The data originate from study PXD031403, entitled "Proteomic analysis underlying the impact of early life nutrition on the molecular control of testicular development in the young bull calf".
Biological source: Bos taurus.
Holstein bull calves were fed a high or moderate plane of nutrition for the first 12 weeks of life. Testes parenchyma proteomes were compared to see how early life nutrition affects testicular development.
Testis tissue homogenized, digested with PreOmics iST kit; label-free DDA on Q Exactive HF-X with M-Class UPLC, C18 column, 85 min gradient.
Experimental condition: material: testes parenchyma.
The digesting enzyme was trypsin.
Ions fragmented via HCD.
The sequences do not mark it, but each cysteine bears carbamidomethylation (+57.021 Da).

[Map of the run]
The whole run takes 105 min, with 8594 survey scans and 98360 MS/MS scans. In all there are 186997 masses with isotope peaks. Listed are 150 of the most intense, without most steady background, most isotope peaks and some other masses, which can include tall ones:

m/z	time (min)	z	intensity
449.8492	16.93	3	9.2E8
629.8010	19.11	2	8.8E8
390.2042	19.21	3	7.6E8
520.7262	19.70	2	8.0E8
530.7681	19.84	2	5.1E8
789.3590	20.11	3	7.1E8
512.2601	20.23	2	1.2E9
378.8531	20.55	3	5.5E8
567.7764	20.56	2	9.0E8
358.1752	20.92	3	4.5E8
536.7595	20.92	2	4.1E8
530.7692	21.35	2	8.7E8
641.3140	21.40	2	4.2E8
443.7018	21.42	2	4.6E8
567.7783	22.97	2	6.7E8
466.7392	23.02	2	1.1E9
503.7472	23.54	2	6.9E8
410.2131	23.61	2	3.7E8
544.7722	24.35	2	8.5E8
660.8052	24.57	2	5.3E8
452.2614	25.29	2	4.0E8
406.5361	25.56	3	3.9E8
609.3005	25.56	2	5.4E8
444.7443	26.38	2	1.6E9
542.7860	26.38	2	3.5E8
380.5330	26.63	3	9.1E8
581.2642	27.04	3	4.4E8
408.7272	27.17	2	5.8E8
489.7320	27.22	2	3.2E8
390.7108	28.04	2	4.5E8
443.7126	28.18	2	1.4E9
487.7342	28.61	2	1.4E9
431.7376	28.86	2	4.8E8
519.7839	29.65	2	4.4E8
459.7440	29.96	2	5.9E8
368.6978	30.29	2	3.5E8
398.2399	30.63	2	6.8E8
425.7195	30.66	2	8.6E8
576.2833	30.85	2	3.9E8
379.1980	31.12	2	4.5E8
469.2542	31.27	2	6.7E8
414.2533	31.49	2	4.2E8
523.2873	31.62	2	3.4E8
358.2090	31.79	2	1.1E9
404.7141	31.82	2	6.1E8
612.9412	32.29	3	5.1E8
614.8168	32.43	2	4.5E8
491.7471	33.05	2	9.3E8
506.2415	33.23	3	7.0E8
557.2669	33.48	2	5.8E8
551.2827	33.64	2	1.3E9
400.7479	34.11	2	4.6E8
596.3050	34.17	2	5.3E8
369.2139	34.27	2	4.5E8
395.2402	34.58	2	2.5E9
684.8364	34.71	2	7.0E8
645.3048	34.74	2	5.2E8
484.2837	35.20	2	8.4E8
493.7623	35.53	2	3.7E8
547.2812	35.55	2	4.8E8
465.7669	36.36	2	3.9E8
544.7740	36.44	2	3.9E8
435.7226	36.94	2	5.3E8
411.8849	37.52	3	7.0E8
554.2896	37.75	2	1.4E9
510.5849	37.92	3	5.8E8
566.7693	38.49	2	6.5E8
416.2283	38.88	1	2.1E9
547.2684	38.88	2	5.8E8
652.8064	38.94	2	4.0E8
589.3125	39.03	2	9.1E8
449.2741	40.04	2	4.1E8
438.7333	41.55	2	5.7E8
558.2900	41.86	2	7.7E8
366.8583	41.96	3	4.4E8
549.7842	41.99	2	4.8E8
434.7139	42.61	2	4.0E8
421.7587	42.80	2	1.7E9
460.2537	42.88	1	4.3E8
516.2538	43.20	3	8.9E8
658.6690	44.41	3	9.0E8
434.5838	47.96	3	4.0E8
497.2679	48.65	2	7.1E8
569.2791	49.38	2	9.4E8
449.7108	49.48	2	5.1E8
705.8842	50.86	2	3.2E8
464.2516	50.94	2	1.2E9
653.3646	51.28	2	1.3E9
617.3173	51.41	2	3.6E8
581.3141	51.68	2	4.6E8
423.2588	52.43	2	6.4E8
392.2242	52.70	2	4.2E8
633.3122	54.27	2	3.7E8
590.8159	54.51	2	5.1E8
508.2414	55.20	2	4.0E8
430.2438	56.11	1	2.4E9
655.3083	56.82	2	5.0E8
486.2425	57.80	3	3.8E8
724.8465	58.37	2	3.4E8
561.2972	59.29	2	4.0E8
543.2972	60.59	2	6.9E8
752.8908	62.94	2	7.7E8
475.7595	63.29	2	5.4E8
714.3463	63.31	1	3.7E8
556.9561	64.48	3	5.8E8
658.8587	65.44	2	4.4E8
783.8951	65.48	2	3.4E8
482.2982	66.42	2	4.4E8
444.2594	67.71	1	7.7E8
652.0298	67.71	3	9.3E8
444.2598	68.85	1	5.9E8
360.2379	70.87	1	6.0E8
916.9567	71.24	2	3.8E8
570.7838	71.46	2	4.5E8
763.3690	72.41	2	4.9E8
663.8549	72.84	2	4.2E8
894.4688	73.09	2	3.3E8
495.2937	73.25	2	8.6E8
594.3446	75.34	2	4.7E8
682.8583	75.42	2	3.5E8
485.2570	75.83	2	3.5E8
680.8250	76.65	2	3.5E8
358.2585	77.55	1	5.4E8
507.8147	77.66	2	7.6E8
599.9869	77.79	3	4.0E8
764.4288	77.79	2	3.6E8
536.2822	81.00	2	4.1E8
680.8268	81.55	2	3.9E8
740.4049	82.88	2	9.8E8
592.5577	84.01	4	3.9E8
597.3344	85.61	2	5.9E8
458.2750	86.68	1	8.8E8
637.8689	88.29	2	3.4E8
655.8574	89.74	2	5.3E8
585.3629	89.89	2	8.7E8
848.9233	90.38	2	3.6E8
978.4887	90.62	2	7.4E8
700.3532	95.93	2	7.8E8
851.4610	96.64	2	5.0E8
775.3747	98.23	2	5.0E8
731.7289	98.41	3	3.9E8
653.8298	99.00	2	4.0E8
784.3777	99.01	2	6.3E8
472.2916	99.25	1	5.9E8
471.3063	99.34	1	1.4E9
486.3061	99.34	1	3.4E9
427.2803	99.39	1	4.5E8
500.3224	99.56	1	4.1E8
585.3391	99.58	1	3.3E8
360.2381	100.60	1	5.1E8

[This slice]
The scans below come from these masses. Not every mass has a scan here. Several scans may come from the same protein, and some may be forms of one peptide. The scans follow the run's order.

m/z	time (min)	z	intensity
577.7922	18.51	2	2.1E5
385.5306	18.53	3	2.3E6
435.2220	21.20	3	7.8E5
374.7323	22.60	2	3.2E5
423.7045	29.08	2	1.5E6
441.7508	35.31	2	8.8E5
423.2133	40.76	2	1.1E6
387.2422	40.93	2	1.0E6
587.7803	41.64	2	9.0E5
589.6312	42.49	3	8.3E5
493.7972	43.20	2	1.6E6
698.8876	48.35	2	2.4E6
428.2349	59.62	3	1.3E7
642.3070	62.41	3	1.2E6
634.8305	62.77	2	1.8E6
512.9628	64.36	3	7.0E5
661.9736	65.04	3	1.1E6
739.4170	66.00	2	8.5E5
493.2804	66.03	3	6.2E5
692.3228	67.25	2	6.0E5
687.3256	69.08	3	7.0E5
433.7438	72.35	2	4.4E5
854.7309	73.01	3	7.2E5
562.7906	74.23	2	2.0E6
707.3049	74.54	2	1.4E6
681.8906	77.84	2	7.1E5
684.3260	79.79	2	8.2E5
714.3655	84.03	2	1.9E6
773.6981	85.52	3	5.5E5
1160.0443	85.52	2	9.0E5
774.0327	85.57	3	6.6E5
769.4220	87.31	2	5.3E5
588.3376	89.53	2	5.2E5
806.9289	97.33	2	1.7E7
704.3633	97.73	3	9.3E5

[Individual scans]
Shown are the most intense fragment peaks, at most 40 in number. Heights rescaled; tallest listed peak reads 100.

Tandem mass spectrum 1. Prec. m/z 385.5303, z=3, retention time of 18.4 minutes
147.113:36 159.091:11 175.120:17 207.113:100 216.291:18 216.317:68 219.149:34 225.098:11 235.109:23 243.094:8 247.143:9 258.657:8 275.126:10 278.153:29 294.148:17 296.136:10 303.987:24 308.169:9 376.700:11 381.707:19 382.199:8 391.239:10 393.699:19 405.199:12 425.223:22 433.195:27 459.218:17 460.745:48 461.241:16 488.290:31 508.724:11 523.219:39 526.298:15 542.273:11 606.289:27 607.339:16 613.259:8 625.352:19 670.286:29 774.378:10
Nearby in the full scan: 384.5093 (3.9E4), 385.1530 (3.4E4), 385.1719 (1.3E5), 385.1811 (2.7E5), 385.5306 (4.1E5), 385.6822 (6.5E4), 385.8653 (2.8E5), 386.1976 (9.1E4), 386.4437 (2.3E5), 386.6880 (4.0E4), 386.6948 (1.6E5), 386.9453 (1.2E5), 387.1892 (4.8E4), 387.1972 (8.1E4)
Putative peptide: AYASHHPIMK (0.99)
Ions assigned: 147.113 [y1] | 207.113 [a2] | 225.098 [int SH] | 235.109 [b2] | 275.126 [int HH] | 278.153 [y2] | 296.136 [int ASH] | 381.707 [y6 2+] | 391.239 [y3] | 425.223 [y7 2+] | 433.195 [int ASHH] | 460.745 [y8 2+] | 488.290 [y4] | 542.273 [y9 2+] | 625.352 [y5]

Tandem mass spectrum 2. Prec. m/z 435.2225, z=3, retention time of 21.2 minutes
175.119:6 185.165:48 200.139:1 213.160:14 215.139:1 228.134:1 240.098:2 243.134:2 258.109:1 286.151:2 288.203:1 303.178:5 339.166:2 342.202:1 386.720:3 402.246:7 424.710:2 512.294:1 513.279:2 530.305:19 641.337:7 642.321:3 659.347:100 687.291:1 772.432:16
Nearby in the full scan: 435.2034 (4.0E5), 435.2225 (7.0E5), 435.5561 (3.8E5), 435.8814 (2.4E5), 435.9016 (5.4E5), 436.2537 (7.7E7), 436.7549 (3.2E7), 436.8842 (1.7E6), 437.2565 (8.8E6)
Putative peptide: NLEVPSSHQHR (0.85)
Ions assigned: 175.119 [y1] | 200.139 [a2] | 228.134 [b2] | 339.166 [b3-H2O] | 424.710 [y7 2+]

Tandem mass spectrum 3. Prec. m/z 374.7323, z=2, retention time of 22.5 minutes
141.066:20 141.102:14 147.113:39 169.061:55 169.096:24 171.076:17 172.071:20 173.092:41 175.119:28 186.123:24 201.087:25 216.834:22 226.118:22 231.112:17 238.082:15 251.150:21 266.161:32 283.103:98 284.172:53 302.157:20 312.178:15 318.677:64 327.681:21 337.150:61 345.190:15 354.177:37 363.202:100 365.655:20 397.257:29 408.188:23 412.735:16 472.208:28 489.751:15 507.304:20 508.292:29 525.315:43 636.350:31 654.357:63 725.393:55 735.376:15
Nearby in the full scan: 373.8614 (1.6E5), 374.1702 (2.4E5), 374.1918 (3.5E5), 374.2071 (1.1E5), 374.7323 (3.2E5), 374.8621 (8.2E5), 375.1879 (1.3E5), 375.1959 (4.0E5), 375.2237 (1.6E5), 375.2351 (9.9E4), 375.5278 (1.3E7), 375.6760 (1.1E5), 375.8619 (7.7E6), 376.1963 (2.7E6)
Putative peptide: no peptide assigned

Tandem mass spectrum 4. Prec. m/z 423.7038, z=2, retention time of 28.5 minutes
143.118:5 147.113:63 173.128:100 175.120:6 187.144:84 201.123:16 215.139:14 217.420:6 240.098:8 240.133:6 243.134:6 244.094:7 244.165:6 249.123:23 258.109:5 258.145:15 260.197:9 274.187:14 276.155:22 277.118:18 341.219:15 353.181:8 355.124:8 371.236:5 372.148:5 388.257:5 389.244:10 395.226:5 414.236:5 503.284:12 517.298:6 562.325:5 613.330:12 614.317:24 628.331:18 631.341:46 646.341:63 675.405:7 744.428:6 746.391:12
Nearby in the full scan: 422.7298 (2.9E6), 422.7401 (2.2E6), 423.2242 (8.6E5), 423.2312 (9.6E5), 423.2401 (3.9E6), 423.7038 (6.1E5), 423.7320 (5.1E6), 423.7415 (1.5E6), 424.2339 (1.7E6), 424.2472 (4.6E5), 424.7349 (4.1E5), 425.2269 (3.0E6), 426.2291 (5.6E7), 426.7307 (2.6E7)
Putative peptide: NDFEPPK (0.90)
Ions assigned: 147.113 [y1] | 244.165 [y2] | 341.219 [y3]

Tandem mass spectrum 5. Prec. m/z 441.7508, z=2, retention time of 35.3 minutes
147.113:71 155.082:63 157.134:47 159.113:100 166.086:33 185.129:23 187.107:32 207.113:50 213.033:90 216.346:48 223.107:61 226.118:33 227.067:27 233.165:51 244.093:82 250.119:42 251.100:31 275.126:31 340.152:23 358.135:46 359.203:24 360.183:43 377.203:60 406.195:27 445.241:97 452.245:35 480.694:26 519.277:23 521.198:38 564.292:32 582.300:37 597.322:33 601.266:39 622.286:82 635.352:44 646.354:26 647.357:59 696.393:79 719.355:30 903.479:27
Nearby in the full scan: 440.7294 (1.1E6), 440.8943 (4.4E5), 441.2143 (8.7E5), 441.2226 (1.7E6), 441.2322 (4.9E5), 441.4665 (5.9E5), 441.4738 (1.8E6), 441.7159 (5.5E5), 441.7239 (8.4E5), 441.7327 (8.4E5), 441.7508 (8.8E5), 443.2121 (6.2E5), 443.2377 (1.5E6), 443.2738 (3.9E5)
Putative peptide: SVVYSSLK (0.90)
Ions assigned: 147.113 [y1] | 159.113 [a2] | 187.107 [b2] | 597.322 [y5] | 696.393 [y6]

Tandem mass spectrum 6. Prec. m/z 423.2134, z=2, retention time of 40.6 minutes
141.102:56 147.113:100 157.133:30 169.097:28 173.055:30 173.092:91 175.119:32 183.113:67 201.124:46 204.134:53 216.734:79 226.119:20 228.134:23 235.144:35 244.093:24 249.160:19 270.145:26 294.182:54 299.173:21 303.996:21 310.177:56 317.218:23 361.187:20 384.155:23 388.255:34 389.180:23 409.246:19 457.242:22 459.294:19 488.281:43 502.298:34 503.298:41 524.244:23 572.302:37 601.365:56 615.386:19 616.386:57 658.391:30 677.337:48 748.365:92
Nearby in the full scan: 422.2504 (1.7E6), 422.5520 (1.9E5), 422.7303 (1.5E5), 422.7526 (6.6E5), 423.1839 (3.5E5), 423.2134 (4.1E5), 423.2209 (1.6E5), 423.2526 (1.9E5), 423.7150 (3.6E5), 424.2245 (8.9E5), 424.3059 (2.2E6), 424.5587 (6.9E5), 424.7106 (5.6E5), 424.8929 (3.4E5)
Putative peptide: PAGYYFK (0.99)
Ions assigned: 141.102 [a2] | 147.113 [y1] | 169.097 [b2] | 226.119 [b3] | 294.182 [y2] | 361.187 [a4] | 384.155 [int GYY] | 389.180 [b4] | 457.242 [y3] | 677.337 [y5] | 748.365 [y6]

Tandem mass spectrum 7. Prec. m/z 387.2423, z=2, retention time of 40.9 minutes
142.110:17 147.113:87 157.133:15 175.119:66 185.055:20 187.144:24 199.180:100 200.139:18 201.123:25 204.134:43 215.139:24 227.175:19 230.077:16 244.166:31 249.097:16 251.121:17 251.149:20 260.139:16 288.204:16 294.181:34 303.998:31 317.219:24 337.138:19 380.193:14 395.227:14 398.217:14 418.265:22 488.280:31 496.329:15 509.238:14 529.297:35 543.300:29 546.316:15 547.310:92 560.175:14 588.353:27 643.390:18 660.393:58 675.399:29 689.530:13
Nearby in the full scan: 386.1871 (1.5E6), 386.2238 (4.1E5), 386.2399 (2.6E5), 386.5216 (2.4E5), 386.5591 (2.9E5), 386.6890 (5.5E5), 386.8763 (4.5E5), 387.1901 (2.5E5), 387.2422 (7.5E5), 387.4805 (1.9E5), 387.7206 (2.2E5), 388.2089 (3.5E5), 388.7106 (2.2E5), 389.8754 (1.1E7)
Putative peptide: LLETLGK (0.98)
Ions assigned: 147.113 [y1] | 187.144 [int TL-CO] | 199.180 [a2] | 201.123 [y4-NH3 2+] | 204.134 [y2] | 215.139 [int TL] | 227.175 [b2] | 317.219 [y3] | 418.265 [y4] | 529.297 [y5-H2O] | 547.310 [y5] | 660.393 [y6]

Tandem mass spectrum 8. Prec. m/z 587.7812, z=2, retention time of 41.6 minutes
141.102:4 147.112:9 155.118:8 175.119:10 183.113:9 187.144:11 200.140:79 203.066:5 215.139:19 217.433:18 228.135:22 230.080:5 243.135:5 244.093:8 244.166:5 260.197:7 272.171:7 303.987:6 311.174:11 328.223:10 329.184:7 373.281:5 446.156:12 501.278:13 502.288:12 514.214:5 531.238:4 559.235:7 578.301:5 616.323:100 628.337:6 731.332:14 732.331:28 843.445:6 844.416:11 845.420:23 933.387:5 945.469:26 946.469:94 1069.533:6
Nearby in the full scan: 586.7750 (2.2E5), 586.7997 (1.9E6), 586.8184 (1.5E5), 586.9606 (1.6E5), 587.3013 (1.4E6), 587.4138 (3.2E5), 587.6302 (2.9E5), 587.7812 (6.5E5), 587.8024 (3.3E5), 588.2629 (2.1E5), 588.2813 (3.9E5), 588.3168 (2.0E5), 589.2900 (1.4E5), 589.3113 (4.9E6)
Putative peptide: SDENIPGGVMR (0.99)
Ions assigned: 175.119 [y1] | 203.066 [b2] | 311.174 [int PGGV] | 446.156 [b4] | 531.238 [a5] | 559.235 [b5] | 616.323 [y6] | 843.445 [y8]
Probably mixed in: NITLDDASAPR, charge 2, m/z 586.80; its peaks: 228.135 [b2] | 272.171 [y2] | 329.184 [b3] | 501.278 [y5] | 731.332 [y7] | 844.416 [y8] | 945.469 [y9]

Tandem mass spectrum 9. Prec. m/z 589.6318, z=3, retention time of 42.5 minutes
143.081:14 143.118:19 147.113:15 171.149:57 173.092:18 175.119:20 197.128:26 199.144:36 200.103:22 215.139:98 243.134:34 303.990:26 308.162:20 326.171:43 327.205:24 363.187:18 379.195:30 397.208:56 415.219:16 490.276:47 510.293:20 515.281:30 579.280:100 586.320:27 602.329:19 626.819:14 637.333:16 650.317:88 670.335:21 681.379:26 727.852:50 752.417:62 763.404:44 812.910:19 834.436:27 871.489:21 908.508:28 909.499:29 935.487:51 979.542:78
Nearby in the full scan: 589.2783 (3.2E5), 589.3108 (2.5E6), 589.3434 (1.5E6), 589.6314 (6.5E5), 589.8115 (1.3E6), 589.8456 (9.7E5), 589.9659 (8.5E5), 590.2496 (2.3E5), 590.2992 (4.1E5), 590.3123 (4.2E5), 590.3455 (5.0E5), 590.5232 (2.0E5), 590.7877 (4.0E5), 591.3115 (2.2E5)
Putative peptide: AAGLDSSGAQGHLGELQR (0.90)
Ions assigned: 143.081 [b2] | 175.119 [y1] | 200.103 [b3] | 602.329 [y5] | 626.819 [y12 2+] | 670.335 [y13 2+] | 727.852 [y14 2+] | 812.910 [y16 2+] | 909.499 [y8]
Probably mixed in: EITALAPSTM[+15.9949]K, charge 2, m/z 589.31; its peaks: 147.113 [y1] | 243.134 [b2] | 415.219 [b4] | 579.280 [y5] | 650.317 [y6] | 763.404 [y7] | 834.436 [y8] | 935.487 [y9]

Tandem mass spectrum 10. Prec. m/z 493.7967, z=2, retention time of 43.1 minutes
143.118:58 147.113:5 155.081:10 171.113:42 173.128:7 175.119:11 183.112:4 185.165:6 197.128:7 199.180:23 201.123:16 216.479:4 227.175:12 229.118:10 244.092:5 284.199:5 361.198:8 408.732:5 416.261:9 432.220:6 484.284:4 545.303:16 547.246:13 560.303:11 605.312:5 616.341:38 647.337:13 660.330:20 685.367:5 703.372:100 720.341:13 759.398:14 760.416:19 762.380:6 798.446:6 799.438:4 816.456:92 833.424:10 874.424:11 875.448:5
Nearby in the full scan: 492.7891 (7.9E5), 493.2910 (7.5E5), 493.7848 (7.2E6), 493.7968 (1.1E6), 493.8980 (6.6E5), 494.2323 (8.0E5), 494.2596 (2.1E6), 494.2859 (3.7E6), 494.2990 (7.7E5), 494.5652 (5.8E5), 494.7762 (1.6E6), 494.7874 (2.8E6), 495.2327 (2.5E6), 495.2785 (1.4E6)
Putative peptide: LLLSPSQTK (0.90)
Ions assigned: 147.113 [y1] | 199.180 [a2] | 227.175 [b2] | 560.303 [y5] | 647.337 [y6] | 760.416 [y7]
Probably mixed in: AVLSAEQLR, charge 2, m/z 493.79; its peaks: 171.113 [b2] | 175.119 [y1] | 284.199 [b3] | 416.261 [y3] | 545.303 [y4] | 616.341 [y5] | 703.372 [y6] | 816.456 [y7]

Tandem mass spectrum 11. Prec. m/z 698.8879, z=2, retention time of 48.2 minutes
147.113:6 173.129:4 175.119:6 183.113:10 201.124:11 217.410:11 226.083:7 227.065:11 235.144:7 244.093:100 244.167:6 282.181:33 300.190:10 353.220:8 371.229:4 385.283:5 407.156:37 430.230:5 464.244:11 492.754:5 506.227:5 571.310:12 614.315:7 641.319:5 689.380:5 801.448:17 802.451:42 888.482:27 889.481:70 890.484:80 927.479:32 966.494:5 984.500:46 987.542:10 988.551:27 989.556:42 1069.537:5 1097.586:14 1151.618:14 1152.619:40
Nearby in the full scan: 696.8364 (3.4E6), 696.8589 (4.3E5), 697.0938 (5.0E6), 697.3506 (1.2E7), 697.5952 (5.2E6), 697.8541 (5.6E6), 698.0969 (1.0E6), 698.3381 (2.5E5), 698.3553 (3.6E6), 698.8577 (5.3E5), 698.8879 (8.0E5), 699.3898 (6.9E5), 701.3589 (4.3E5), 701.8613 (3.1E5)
Putative peptide: VTVLGPSATPETPK (0.99)
Ions assigned: 147.113 [y1] | 173.129 [a2] | 183.113 [b2-H2O] | 201.124 [b2] | 244.167 [y2] | 282.181 [b3-H2O] | 300.190 [b3] | 371.229 [int TVLG] | 464.244 [y9 2+] | 492.754 [y10 2+] | 571.310 [y5] | 927.479 [y9] | 966.494 [y10-H2O] | 984.500 [y10] | 1097.586 [y11]

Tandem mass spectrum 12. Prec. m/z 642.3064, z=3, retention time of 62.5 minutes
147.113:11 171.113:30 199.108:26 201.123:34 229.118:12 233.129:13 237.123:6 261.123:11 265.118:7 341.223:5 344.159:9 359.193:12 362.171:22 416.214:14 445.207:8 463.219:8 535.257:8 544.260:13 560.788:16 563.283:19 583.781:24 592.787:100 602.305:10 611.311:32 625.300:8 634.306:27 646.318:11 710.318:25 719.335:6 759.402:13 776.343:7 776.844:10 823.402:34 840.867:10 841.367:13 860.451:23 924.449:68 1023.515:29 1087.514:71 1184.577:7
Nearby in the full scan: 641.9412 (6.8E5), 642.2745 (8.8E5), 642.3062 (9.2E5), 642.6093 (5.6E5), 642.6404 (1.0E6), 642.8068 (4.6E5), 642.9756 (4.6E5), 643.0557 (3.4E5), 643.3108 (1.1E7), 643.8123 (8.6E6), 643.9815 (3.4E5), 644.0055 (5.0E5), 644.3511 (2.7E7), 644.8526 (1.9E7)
Putative peptide: DILNSSTAFEQSHSFNK (0.60)
Ions assigned: 147.113 [y1] | 201.123 [a2] | 229.118 [b2] | 719.335 [y6]

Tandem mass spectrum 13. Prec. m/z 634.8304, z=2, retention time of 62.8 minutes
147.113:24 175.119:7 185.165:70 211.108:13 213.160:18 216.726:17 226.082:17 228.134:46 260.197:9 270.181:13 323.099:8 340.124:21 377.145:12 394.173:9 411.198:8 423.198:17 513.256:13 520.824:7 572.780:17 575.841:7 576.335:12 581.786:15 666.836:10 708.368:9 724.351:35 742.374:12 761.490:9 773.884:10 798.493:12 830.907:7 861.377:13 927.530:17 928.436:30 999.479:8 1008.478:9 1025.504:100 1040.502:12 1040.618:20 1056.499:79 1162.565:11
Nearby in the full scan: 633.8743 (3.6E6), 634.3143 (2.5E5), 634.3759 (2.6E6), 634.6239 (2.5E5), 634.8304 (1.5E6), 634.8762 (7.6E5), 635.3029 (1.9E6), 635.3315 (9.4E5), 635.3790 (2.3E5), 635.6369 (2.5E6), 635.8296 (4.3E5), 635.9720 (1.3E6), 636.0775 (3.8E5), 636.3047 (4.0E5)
Putative peptide: VIGAGEFGEVYK (0.90)
Ions assigned: 147.113 [y1] | 185.165 [a2] | 213.160 [b2] | 270.181 [b3] | 742.374 [y6] | 928.436 [y8] | 999.479 [y9] | 1056.499 [y10]

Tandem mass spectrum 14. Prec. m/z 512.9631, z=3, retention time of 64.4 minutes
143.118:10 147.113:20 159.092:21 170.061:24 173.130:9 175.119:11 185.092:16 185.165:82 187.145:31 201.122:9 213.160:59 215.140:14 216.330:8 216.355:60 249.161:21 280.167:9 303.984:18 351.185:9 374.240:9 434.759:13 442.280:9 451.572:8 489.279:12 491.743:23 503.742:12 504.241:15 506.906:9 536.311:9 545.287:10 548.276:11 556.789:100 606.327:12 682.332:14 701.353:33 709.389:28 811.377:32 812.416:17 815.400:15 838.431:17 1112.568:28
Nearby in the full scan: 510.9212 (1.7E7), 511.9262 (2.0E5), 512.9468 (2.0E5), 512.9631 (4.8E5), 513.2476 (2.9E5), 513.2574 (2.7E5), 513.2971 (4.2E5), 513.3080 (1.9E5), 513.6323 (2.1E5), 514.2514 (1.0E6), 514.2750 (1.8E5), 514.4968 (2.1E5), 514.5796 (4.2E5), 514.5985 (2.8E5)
Putative peptide: IVIVPSLNPDGREK (0.99)
Ions assigned: 147.113 [y1] | 173.130 [int SL-CO] | 185.092 [int PS] | 185.165 [a2] | 201.122 [int SL] | 213.160 [b2] | 351.185 [y6 2+] | 489.279 [y4] | 548.276 [y10-NH3 2+] | 556.789 [y10 2+] | 606.327 [y11 2+] | 701.353 [y6] | 815.400 [y7] | 1112.568 [y10]

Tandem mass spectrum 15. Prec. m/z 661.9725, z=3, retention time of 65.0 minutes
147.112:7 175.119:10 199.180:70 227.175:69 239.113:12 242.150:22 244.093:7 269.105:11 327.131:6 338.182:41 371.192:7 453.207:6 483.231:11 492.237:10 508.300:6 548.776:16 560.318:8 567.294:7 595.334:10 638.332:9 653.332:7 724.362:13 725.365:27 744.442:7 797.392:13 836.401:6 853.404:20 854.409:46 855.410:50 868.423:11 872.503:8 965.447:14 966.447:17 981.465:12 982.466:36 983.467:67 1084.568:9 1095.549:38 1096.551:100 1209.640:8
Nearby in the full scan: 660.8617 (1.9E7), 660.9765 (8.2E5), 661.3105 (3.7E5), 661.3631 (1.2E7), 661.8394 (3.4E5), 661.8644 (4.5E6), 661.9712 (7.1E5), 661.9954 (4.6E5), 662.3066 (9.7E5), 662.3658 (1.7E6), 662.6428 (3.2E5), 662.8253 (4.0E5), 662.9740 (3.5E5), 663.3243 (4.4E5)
Putative peptide: ETGGEEWVLDASDSPVHR (0.90)
Ions assigned: 175.119 [y1] | 244.093 [int GGE] | 327.131 [b4-H2O] | 483.231 [y9-H2O 2+] | 492.237 [y9 2+] | 508.300 [y4] | 548.776 [y10 2+] | 595.334 [y5] | 797.392 [y7] | 868.423 [y8] | 965.447 [y9-H2O] | 966.447 [y9-NH3] | 983.467 [y9] | 1096.551 [y10]

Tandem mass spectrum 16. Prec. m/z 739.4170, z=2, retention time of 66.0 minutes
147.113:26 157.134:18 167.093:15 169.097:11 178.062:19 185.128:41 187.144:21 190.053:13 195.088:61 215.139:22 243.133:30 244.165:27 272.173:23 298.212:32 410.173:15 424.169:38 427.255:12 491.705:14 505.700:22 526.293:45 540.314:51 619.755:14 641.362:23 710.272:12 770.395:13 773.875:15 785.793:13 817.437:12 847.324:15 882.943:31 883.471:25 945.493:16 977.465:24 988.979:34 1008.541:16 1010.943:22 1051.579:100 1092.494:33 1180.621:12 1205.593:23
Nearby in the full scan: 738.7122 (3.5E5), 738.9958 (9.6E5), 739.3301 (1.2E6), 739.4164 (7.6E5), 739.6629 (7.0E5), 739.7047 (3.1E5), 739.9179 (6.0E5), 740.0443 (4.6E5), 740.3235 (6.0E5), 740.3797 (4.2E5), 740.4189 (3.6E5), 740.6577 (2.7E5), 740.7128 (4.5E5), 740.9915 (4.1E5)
Putative peptide: ALLEPALETPPQAK (0.99)
Ions assigned: 147.113 [y1] | 157.134 [a2] | 185.128 [b2] | 298.212 [b3] | 427.255 [b4] | 526.293 [y10 2+] | 540.314 [y5] | 641.362 [y6] | 1051.579 [y10] | 1180.621 [y11]

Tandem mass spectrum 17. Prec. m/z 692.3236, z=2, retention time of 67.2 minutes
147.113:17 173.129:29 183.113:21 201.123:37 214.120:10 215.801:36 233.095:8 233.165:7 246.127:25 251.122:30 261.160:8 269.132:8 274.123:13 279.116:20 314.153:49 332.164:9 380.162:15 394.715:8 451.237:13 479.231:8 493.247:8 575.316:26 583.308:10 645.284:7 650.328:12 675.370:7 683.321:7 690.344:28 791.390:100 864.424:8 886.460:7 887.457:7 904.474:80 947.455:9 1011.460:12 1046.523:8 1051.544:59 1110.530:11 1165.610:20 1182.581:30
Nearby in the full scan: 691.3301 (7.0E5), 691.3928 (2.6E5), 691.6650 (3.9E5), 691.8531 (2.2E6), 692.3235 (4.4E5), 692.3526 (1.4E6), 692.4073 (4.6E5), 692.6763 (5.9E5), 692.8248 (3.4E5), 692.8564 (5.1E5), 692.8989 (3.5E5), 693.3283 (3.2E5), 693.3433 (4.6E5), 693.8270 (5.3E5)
Putative peptide: CLVM[+15.9949]DVQAFER (0.90)
Ions assigned: 246.127 [a2] | 274.123 [b2] | 650.328 [y5] | 683.321 [p-H2O 2+] | 864.424 [y7] | 1011.460 [y8] | 1110.530 [y9]
Probably mixed in: VTMFLTDSNNIK, charge 2, m/z 691.85; its peaks: 147.113 [y1] | 201.123 [b2] | 332.164 [b3] | 479.231 [b4] | 575.316 [y5] | 690.344 [y6] | 791.390 [y7] | 904.474 [y8] | 1051.544 [y9] | 1182.581 [y10]

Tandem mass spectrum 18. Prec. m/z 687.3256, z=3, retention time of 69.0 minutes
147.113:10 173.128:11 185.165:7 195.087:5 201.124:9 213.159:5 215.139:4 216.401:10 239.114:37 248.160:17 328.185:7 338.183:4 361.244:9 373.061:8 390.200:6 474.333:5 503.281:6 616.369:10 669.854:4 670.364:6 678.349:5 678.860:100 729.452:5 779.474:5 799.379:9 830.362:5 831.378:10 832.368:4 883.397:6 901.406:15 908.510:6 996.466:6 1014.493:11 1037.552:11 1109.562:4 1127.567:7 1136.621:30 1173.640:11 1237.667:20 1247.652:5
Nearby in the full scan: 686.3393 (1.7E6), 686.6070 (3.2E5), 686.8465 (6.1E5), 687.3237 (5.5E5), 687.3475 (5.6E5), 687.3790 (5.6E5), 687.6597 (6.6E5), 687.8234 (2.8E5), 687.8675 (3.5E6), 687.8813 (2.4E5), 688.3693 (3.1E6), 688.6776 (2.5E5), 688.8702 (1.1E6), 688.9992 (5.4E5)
Putative peptide: VLDAPGGGSM[+15.9949]LVM[+15.9949]EHLDMR (0.60); or VLDAPGGGSM[+15.9949]LVMEHLDM[+15.9949]R (0.25); or VLDAPGGGSMLVM[+15.9949]EHLDM[+15.9949]R (0.05)
Ions assigned (top candidate): 185.165 [a2] | 213.159 [b2] | 328.185 [b3] | 799.379 [y15-CH4SO 2+] | 831.378 [y15 2+] | 883.397 [b10-H2O] | 901.406 [b10] | 1014.493 [b11]
Probably mixed in: VTSEDLILIENK, charge 2, m/z 687.38; its peaks: 147.113 [y1] | 201.124 [b2] | 390.200 [y3] | 503.281 [y4] | 616.369 [y5] | 729.452 [y6] | 1173.640 [y10]

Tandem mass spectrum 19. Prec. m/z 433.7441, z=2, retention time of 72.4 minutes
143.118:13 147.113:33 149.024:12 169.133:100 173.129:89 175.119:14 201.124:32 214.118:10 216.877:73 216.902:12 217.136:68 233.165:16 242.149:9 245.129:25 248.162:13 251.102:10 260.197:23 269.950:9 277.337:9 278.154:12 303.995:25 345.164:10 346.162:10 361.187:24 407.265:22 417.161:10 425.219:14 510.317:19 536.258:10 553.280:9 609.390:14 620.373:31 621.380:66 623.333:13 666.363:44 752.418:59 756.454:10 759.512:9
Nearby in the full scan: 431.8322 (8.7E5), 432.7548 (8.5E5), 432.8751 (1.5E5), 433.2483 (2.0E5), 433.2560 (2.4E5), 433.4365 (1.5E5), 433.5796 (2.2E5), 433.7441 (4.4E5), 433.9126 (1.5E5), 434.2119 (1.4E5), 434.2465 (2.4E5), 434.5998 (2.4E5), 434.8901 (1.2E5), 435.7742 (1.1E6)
Putative peptide: SLIQFMK (0.99)
Ions assigned: 147.113 [y1] | 173.129 [a2] | 201.124 [b2] | 278.154 [y2] | 425.219 [y3] | 536.258 [y4-NH3] | 553.280 [y4] | 666.363 [y5]

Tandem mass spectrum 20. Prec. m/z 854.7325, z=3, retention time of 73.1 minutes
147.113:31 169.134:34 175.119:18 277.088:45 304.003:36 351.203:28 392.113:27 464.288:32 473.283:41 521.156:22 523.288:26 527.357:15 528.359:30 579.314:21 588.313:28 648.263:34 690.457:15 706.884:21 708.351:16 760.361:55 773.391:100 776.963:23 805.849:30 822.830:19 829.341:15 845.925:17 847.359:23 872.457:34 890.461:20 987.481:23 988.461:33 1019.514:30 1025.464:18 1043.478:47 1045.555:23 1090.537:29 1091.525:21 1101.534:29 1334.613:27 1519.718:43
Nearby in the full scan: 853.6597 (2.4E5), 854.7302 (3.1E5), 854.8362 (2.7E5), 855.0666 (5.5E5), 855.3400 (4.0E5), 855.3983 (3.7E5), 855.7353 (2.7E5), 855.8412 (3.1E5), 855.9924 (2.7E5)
Putative peptide: ESGPTLDM[+15.9949]PVPSSFNDVGQDGQLR (0.90)
Ions assigned: 175.119 [y1] | 473.283 [y4] | 588.313 [y5] | 648.263 [int PSSFND] | 760.361 [y14 2+] | 773.391 [y7] | 829.341 [b8-H2O] | 847.359 [b8] | 872.457 [y8] | 987.481 [y9] | 1025.464 [b10-H2O] | 1043.478 [b10] | 1101.534 [y10] | 1519.718 [y14]

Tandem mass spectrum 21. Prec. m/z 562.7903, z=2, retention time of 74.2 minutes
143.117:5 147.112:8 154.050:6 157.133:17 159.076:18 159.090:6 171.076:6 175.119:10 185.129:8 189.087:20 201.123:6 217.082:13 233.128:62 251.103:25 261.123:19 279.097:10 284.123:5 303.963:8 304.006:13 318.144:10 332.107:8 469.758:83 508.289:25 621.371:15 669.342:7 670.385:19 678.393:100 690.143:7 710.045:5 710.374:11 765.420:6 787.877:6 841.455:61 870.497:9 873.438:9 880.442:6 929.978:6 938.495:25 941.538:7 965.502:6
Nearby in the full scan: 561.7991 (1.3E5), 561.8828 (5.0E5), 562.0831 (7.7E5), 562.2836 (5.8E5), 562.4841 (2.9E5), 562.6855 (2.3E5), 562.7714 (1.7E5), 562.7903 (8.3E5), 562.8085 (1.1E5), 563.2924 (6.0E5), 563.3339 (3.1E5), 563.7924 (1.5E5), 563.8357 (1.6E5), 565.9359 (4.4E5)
Putative peptide: DAPYGLSFVR (0.99)
Ions assigned: 159.076 [a2] | 175.119 [y1] | 201.123 [int LS] | 233.128 [int PY-CO] | 261.123 [int PY] | 284.123 [b3] | 318.144 [int PYG] | 469.758 [y8 2+] | 508.289 [y4] | 621.371 [y5] | 678.393 [y6] | 841.455 [y7]

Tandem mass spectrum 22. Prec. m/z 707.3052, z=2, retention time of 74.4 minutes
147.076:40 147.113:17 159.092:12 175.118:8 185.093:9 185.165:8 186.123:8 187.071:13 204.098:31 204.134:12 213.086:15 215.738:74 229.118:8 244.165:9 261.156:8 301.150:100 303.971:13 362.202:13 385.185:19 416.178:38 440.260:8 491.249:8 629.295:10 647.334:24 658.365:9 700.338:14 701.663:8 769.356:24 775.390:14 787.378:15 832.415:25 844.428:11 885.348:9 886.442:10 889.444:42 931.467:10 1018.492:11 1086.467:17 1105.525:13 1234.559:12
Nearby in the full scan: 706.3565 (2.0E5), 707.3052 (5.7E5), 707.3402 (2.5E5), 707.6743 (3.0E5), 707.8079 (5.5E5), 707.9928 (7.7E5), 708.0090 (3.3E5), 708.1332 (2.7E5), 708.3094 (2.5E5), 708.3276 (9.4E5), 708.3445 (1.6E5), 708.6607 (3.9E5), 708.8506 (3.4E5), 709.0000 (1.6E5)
Putative peptide: MFGSSM[+15.9949]DLIDPGQ (0.70); or M[+15.9949]FGSSMDLIDPGQ (0.20)
Ions assigned (top candidate): 147.076 [y1] | 187.071 [y2-NH3] | 204.098 [y2] | 301.150 [y3] | 416.178 [y4] | 885.348 [b8]
Probably mixed in: HTFSGVASVESSSGEAFHVGK, charge 3, m/z 707.34; its peaks: 147.113 [y1] | 204.134 [y2] | 440.260 [y4] | 658.365 [y6] | 700.338 [b7] | 787.378 [b8] | 844.428 [y8] | 886.442 [b9] | 931.467 [y9] | 1018.492 [y10] | 1105.525 [y11]

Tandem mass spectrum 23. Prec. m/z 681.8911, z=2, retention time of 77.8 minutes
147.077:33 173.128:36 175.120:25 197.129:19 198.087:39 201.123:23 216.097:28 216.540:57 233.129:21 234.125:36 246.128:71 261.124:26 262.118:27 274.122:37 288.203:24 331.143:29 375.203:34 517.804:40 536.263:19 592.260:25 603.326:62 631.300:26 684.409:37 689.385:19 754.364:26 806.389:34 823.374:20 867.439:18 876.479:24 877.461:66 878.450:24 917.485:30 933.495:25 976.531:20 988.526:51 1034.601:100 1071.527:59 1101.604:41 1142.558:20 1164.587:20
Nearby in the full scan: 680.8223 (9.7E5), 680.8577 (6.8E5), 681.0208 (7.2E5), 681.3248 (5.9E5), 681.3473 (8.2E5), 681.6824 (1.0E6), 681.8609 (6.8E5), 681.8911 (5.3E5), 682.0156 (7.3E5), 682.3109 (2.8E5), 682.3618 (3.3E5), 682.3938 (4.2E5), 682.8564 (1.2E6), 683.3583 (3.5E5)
Putative peptide: none found

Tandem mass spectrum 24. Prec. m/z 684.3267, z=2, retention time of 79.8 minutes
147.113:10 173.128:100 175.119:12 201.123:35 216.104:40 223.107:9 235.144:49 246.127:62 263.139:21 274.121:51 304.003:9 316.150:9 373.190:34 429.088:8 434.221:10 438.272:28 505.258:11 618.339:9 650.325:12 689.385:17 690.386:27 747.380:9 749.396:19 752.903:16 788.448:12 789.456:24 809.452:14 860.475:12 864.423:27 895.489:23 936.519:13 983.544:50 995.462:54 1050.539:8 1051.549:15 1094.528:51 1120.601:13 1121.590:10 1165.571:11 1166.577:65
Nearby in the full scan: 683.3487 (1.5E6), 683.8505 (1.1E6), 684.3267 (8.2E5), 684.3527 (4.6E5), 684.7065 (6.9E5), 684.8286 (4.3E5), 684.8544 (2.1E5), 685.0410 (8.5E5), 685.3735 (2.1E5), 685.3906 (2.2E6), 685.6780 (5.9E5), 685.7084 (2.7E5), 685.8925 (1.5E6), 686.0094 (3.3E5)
Compared with scan 17, this peptide measures about 15.99 Da lighter. Shared peaks include that scan's b2, y5 and y7. Moved by the same mass: scan 17's y8 to 995.462, y9 to 1094.528.
Putative peptide: CLVMDVQAFER (0.99)
Ions assigned: 175.119 [y1] | 246.127 [a2] | 274.121 [b2] | 373.190 [b3] | 650.325 [y5] | 749.396 [y6] | 864.423 [y7] | 995.462 [y8] | 1094.528 [y9]
Probably mixed in: TVDNFVALATGEK, charge 2, m/z 682.86; its peaks: 147.113 [y1] | 201.123 [b2] | 316.150 [b3] | 434.221 [y4] | 505.258 [y5] | 689.385 [y7] | 788.448 [y8]

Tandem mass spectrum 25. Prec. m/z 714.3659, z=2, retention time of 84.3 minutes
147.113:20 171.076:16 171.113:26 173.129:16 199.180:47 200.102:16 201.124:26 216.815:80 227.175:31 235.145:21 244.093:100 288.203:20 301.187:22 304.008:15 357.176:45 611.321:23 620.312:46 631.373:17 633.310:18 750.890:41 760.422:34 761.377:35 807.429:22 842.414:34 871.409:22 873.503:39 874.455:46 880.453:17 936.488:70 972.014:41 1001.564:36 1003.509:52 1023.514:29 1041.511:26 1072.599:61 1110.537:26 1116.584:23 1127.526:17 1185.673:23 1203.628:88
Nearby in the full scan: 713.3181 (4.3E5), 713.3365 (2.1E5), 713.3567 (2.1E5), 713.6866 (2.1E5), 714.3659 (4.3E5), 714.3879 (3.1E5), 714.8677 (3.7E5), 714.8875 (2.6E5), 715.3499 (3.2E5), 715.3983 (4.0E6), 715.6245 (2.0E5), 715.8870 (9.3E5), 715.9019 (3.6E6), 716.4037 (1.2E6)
Putative peptide: LGFSSPYEGVLMK (0.90)
Ions assigned: 147.113 [y1] | 171.113 [b2] | 620.312 [y11-H2O 2+] | 936.488 [y8] | 1023.514 [y9] | 1110.537 [y10]
Probably mixed in: DQIAQLEASLAAAK, charge 2, m/z 714.89; its peaks: 244.093 [b2] | 357.176 [b3] | 631.373 [y7] | 760.422 [y8] | 873.503 [y9] | 1001.564 [y10] | 1072.599 [y11]

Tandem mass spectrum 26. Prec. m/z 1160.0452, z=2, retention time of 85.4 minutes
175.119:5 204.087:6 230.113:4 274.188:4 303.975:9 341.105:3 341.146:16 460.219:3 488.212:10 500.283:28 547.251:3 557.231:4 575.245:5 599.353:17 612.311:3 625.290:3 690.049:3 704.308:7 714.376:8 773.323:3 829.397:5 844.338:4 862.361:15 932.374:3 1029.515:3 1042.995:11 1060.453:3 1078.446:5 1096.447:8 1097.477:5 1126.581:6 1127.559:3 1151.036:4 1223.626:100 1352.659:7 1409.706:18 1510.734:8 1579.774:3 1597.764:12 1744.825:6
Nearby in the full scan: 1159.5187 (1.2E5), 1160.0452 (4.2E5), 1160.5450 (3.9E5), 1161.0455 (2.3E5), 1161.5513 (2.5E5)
Putative peptide: SFPDQFSTGEPPSLDDVPEVR (0.99)
Ions assigned: 175.119 [y1] | 274.188 [y2] | 341.146 [int PDQ] | 488.212 [int FPDQ] | 500.283 [y4] | 547.251 [a5] | 557.231 [b5-H2O] | 575.245 [b5] | 599.353 [y5] | 612.311 [y11 2+] | 704.308 [b6-H2O] | 714.376 [y6] | 829.397 [y7] | 1029.515 [y9] | 1042.995 [y19 2+] | 1078.446 [b10-H2O] | 1096.447 [b10] | 1126.581 [y10] | 1151.036 [p-H2O 2+] | 1223.626 [y11] | 1352.659 [y12] | 1409.706 [y13] | 1510.734 [y14] | 1579.774 [y15-H2O] | 1597.764 [y15] | 1744.825 [y16]

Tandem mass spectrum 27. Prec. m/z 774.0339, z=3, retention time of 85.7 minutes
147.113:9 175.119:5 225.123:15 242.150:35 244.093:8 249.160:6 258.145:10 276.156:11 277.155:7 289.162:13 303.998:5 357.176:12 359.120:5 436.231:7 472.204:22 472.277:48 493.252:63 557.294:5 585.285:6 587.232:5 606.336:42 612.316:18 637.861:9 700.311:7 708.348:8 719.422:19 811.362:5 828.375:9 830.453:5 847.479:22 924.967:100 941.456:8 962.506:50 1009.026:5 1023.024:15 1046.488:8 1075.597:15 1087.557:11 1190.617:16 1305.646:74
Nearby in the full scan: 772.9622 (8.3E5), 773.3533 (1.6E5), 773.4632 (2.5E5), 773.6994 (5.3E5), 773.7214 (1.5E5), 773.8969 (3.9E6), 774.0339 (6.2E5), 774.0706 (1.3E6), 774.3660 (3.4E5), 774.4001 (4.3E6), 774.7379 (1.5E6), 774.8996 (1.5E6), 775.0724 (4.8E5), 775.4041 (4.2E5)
Putative peptide: SFPDQFSTGEPPSLDDVPEVR with an M+1 precursor (0.40); or LQQLDEENSELRSCTPCLK (0.10)
Ions assigned (top candidate): 175.119 [y1] | 612.316 [y11 2+]

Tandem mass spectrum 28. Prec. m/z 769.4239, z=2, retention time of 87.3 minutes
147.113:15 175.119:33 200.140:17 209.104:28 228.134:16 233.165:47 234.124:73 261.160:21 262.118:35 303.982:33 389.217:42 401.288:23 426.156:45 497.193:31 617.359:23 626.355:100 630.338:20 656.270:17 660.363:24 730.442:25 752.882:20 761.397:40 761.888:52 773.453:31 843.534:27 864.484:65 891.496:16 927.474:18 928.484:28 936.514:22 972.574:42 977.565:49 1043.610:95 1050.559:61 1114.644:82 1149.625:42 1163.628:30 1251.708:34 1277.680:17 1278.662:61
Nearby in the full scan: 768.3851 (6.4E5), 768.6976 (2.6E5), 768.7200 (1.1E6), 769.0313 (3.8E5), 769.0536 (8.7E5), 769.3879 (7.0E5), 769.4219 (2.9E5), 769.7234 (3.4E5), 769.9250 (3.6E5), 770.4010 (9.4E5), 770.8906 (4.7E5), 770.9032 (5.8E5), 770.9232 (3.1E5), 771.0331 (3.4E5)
Putative peptide: FIQVNYLESGIVR (0.99)
Ions assigned: 175.119 [y1] | 233.165 [a2] | 261.160 [b2] | 389.217 [b3] | 630.338 [y11-H2O 2+] | 660.363 [y6] | 773.453 [y7] | 936.514 [y8] | 1050.559 [y9] | 1149.625 [y10] | 1277.680 [y11]

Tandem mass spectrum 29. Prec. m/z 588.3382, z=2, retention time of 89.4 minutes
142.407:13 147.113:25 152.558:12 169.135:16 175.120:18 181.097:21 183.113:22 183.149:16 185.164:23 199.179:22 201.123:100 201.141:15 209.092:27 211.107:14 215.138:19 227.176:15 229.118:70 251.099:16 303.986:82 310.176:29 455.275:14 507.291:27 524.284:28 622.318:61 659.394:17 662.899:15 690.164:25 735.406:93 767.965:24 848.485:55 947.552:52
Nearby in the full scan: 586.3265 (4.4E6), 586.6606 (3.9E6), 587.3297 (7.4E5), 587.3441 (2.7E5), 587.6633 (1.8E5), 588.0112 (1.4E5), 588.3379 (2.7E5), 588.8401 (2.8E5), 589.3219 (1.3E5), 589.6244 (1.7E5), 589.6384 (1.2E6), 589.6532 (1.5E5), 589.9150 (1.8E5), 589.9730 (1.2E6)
Putative peptide: EVVLLDFAAAK (0.99)
Ions assigned: 147.113 [y1] | 199.179 [int LL-CO] | 201.123 [a2] | 211.107 [b2-H2O] | 227.176 [int LL] | 229.118 [b2] | 310.176 [b3-H2O] | 507.291 [y5] | 622.318 [y6] | 735.406 [y7] | 848.485 [y8] | 947.552 [y9]

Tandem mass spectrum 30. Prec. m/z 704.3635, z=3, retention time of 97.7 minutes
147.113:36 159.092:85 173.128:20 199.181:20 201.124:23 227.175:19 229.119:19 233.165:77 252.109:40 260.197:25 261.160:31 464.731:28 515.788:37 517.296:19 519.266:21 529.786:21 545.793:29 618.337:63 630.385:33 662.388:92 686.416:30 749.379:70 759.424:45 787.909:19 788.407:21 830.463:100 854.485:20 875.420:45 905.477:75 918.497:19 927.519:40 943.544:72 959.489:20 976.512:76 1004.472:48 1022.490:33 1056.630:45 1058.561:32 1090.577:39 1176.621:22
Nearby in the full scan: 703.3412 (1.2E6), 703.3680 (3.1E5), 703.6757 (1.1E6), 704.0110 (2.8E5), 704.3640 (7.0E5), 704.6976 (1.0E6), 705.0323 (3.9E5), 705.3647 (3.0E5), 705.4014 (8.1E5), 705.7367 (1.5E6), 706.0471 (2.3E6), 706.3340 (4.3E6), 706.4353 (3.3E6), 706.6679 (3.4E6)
Putative peptide: NHPAVVMWSLANEPASFLK (0.99)
Ions assigned: 147.113 [y1] | 159.092 [W immonium] | 173.128 [int SL-CO] | 201.124 [int SL] | 233.165 [int FL-CO] | 252.109 [b2] | 260.197 [y2] | 261.160 [int FL] | 519.266 [b5] | 618.337 [b6] | 662.388 [y6] | 749.379 [b7] | 787.909 [y14-H2O 2+] | 788.407 [y14-H2O 2+ 13C] | 905.477 [y8] | 959.489 [y9-NH3] | 976.512 [y9] | 1004.472 [b9-H2O] | 1022.490 [b9] | 1176.621 [y11]

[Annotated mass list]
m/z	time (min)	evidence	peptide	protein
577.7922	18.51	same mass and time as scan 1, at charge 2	AYASHHPIMK	CPD
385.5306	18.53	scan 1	AYASHHPIMK	CPD
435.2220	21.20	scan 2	NLEVPSSHQHR	MYO9B
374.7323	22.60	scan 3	not assigned	-
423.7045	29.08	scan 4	NDFEPPK	MYO9B
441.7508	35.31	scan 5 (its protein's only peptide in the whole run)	SVVYSSLK	TAMM41 (rests on one peptide)
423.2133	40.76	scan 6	PAGYYFK	GUSB
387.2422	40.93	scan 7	LLETLGK	MYO9B
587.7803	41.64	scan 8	SDENIPGGVMR	CPD
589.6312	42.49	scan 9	AAGLDSSGAQGHLGELQR	MYO9B
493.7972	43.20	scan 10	LLLSPSQTK	MYO9B
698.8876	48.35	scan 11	VTVLGPSATPETPK	MYO9B
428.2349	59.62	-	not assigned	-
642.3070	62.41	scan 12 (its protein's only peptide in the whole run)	DILNSSTAFEQSHSFNK (uncertain)	LRIF1, if the peptide is right (rests on one peptide)
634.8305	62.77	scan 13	VIGAGEFGEVYK	EPHA2
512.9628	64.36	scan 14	IVIVPSLNPDGREK	CPD
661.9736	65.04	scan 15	ETGGEEWVLDASDSPVHR	MYO9B
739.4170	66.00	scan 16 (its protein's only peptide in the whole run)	ALLEPALETPPQAK	TCN2 (rests on one peptide)
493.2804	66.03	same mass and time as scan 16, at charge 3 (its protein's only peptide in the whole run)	ALLEPALETPPQAK	TCN2 (rests on one peptide)
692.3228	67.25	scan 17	CLVM[+15.9949]DVQAFER	PRKAR2A
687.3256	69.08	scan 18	VLDAPGGGSM[+15.9949]LVM[+15.9949]EHLDMR (site uncertain)	FN3KRP
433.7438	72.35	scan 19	SLIQFMK	CPD
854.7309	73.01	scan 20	ESGPTLDM[+15.9949]PVPSSFNDVGQDGQLR	GUSB
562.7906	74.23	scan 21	DAPYGLSFVR	XRCC1
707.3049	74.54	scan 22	MFGSSM[+15.9949]DLIDPGQ (site uncertain)	PRKAR2A
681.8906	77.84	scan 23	not assigned	-
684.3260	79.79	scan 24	CLVMDVQAFER	PRKAR2A
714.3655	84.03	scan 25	LGFSSPYEGVLMK	MYO9B
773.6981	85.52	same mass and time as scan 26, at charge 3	SFPDQFSTGEPPSLDDVPEVR	CPD
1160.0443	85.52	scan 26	SFPDQFSTGEPPSLDDVPEVR	CPD
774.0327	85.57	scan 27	SFPDQFSTGEPPSLDDVPEVR with an M+1 precursor (only a guess)	CPD, if the peptide is right
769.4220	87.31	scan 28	FIQVNYLESGIVR	MYO9B
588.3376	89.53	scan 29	EVVLLDFAAAK	EPHA2
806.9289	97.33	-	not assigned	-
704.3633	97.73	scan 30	NHPAVVMWSLANEPASFLK	GUSB

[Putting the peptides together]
- Scans 1, 8, 14, 19 and 26: 5 peptides of Carboxypeptidase D (CPD, E1BLR9). These scans cover residues 218-238, 293-302, 783-789, 1027-1040 and 1141-1151 of its 1377 residues. Scan 27 may belong here too.
- Scans 2, 4, 7, 9, 10, 11, 15, 25 and 28: 9 peptides of Myosin IXB (MYO9B, E1BNV7). These scans cover residues 74-91, 303-315, 717-734, 843-849, 1260-1273, 1364-1372, 1456-1466, 1607-1613 and 1922-1934 of its 2160 residues.
- Scans 6, 20 and 30: 3 peptides of Beta-glucuronidase (GUSB, A3KMY8). These scans cover residues 71-94 and 439-464 of its 652 residues.
- Scans 13 and 29: 2 peptides of receptor protein-tyrosine kinase (EPHA2, A0A3Q1LPW3). These scans cover residues 28-38 and 618-629 of its 990 residues.
- Scans 17, 22 and 24: 2 peptides of cAMP-dependent protein kinase type II-alpha regulatory subunit (PRKAR2A, P00515). These scans cover residues 356-366 and 389-401 of its 401 residues.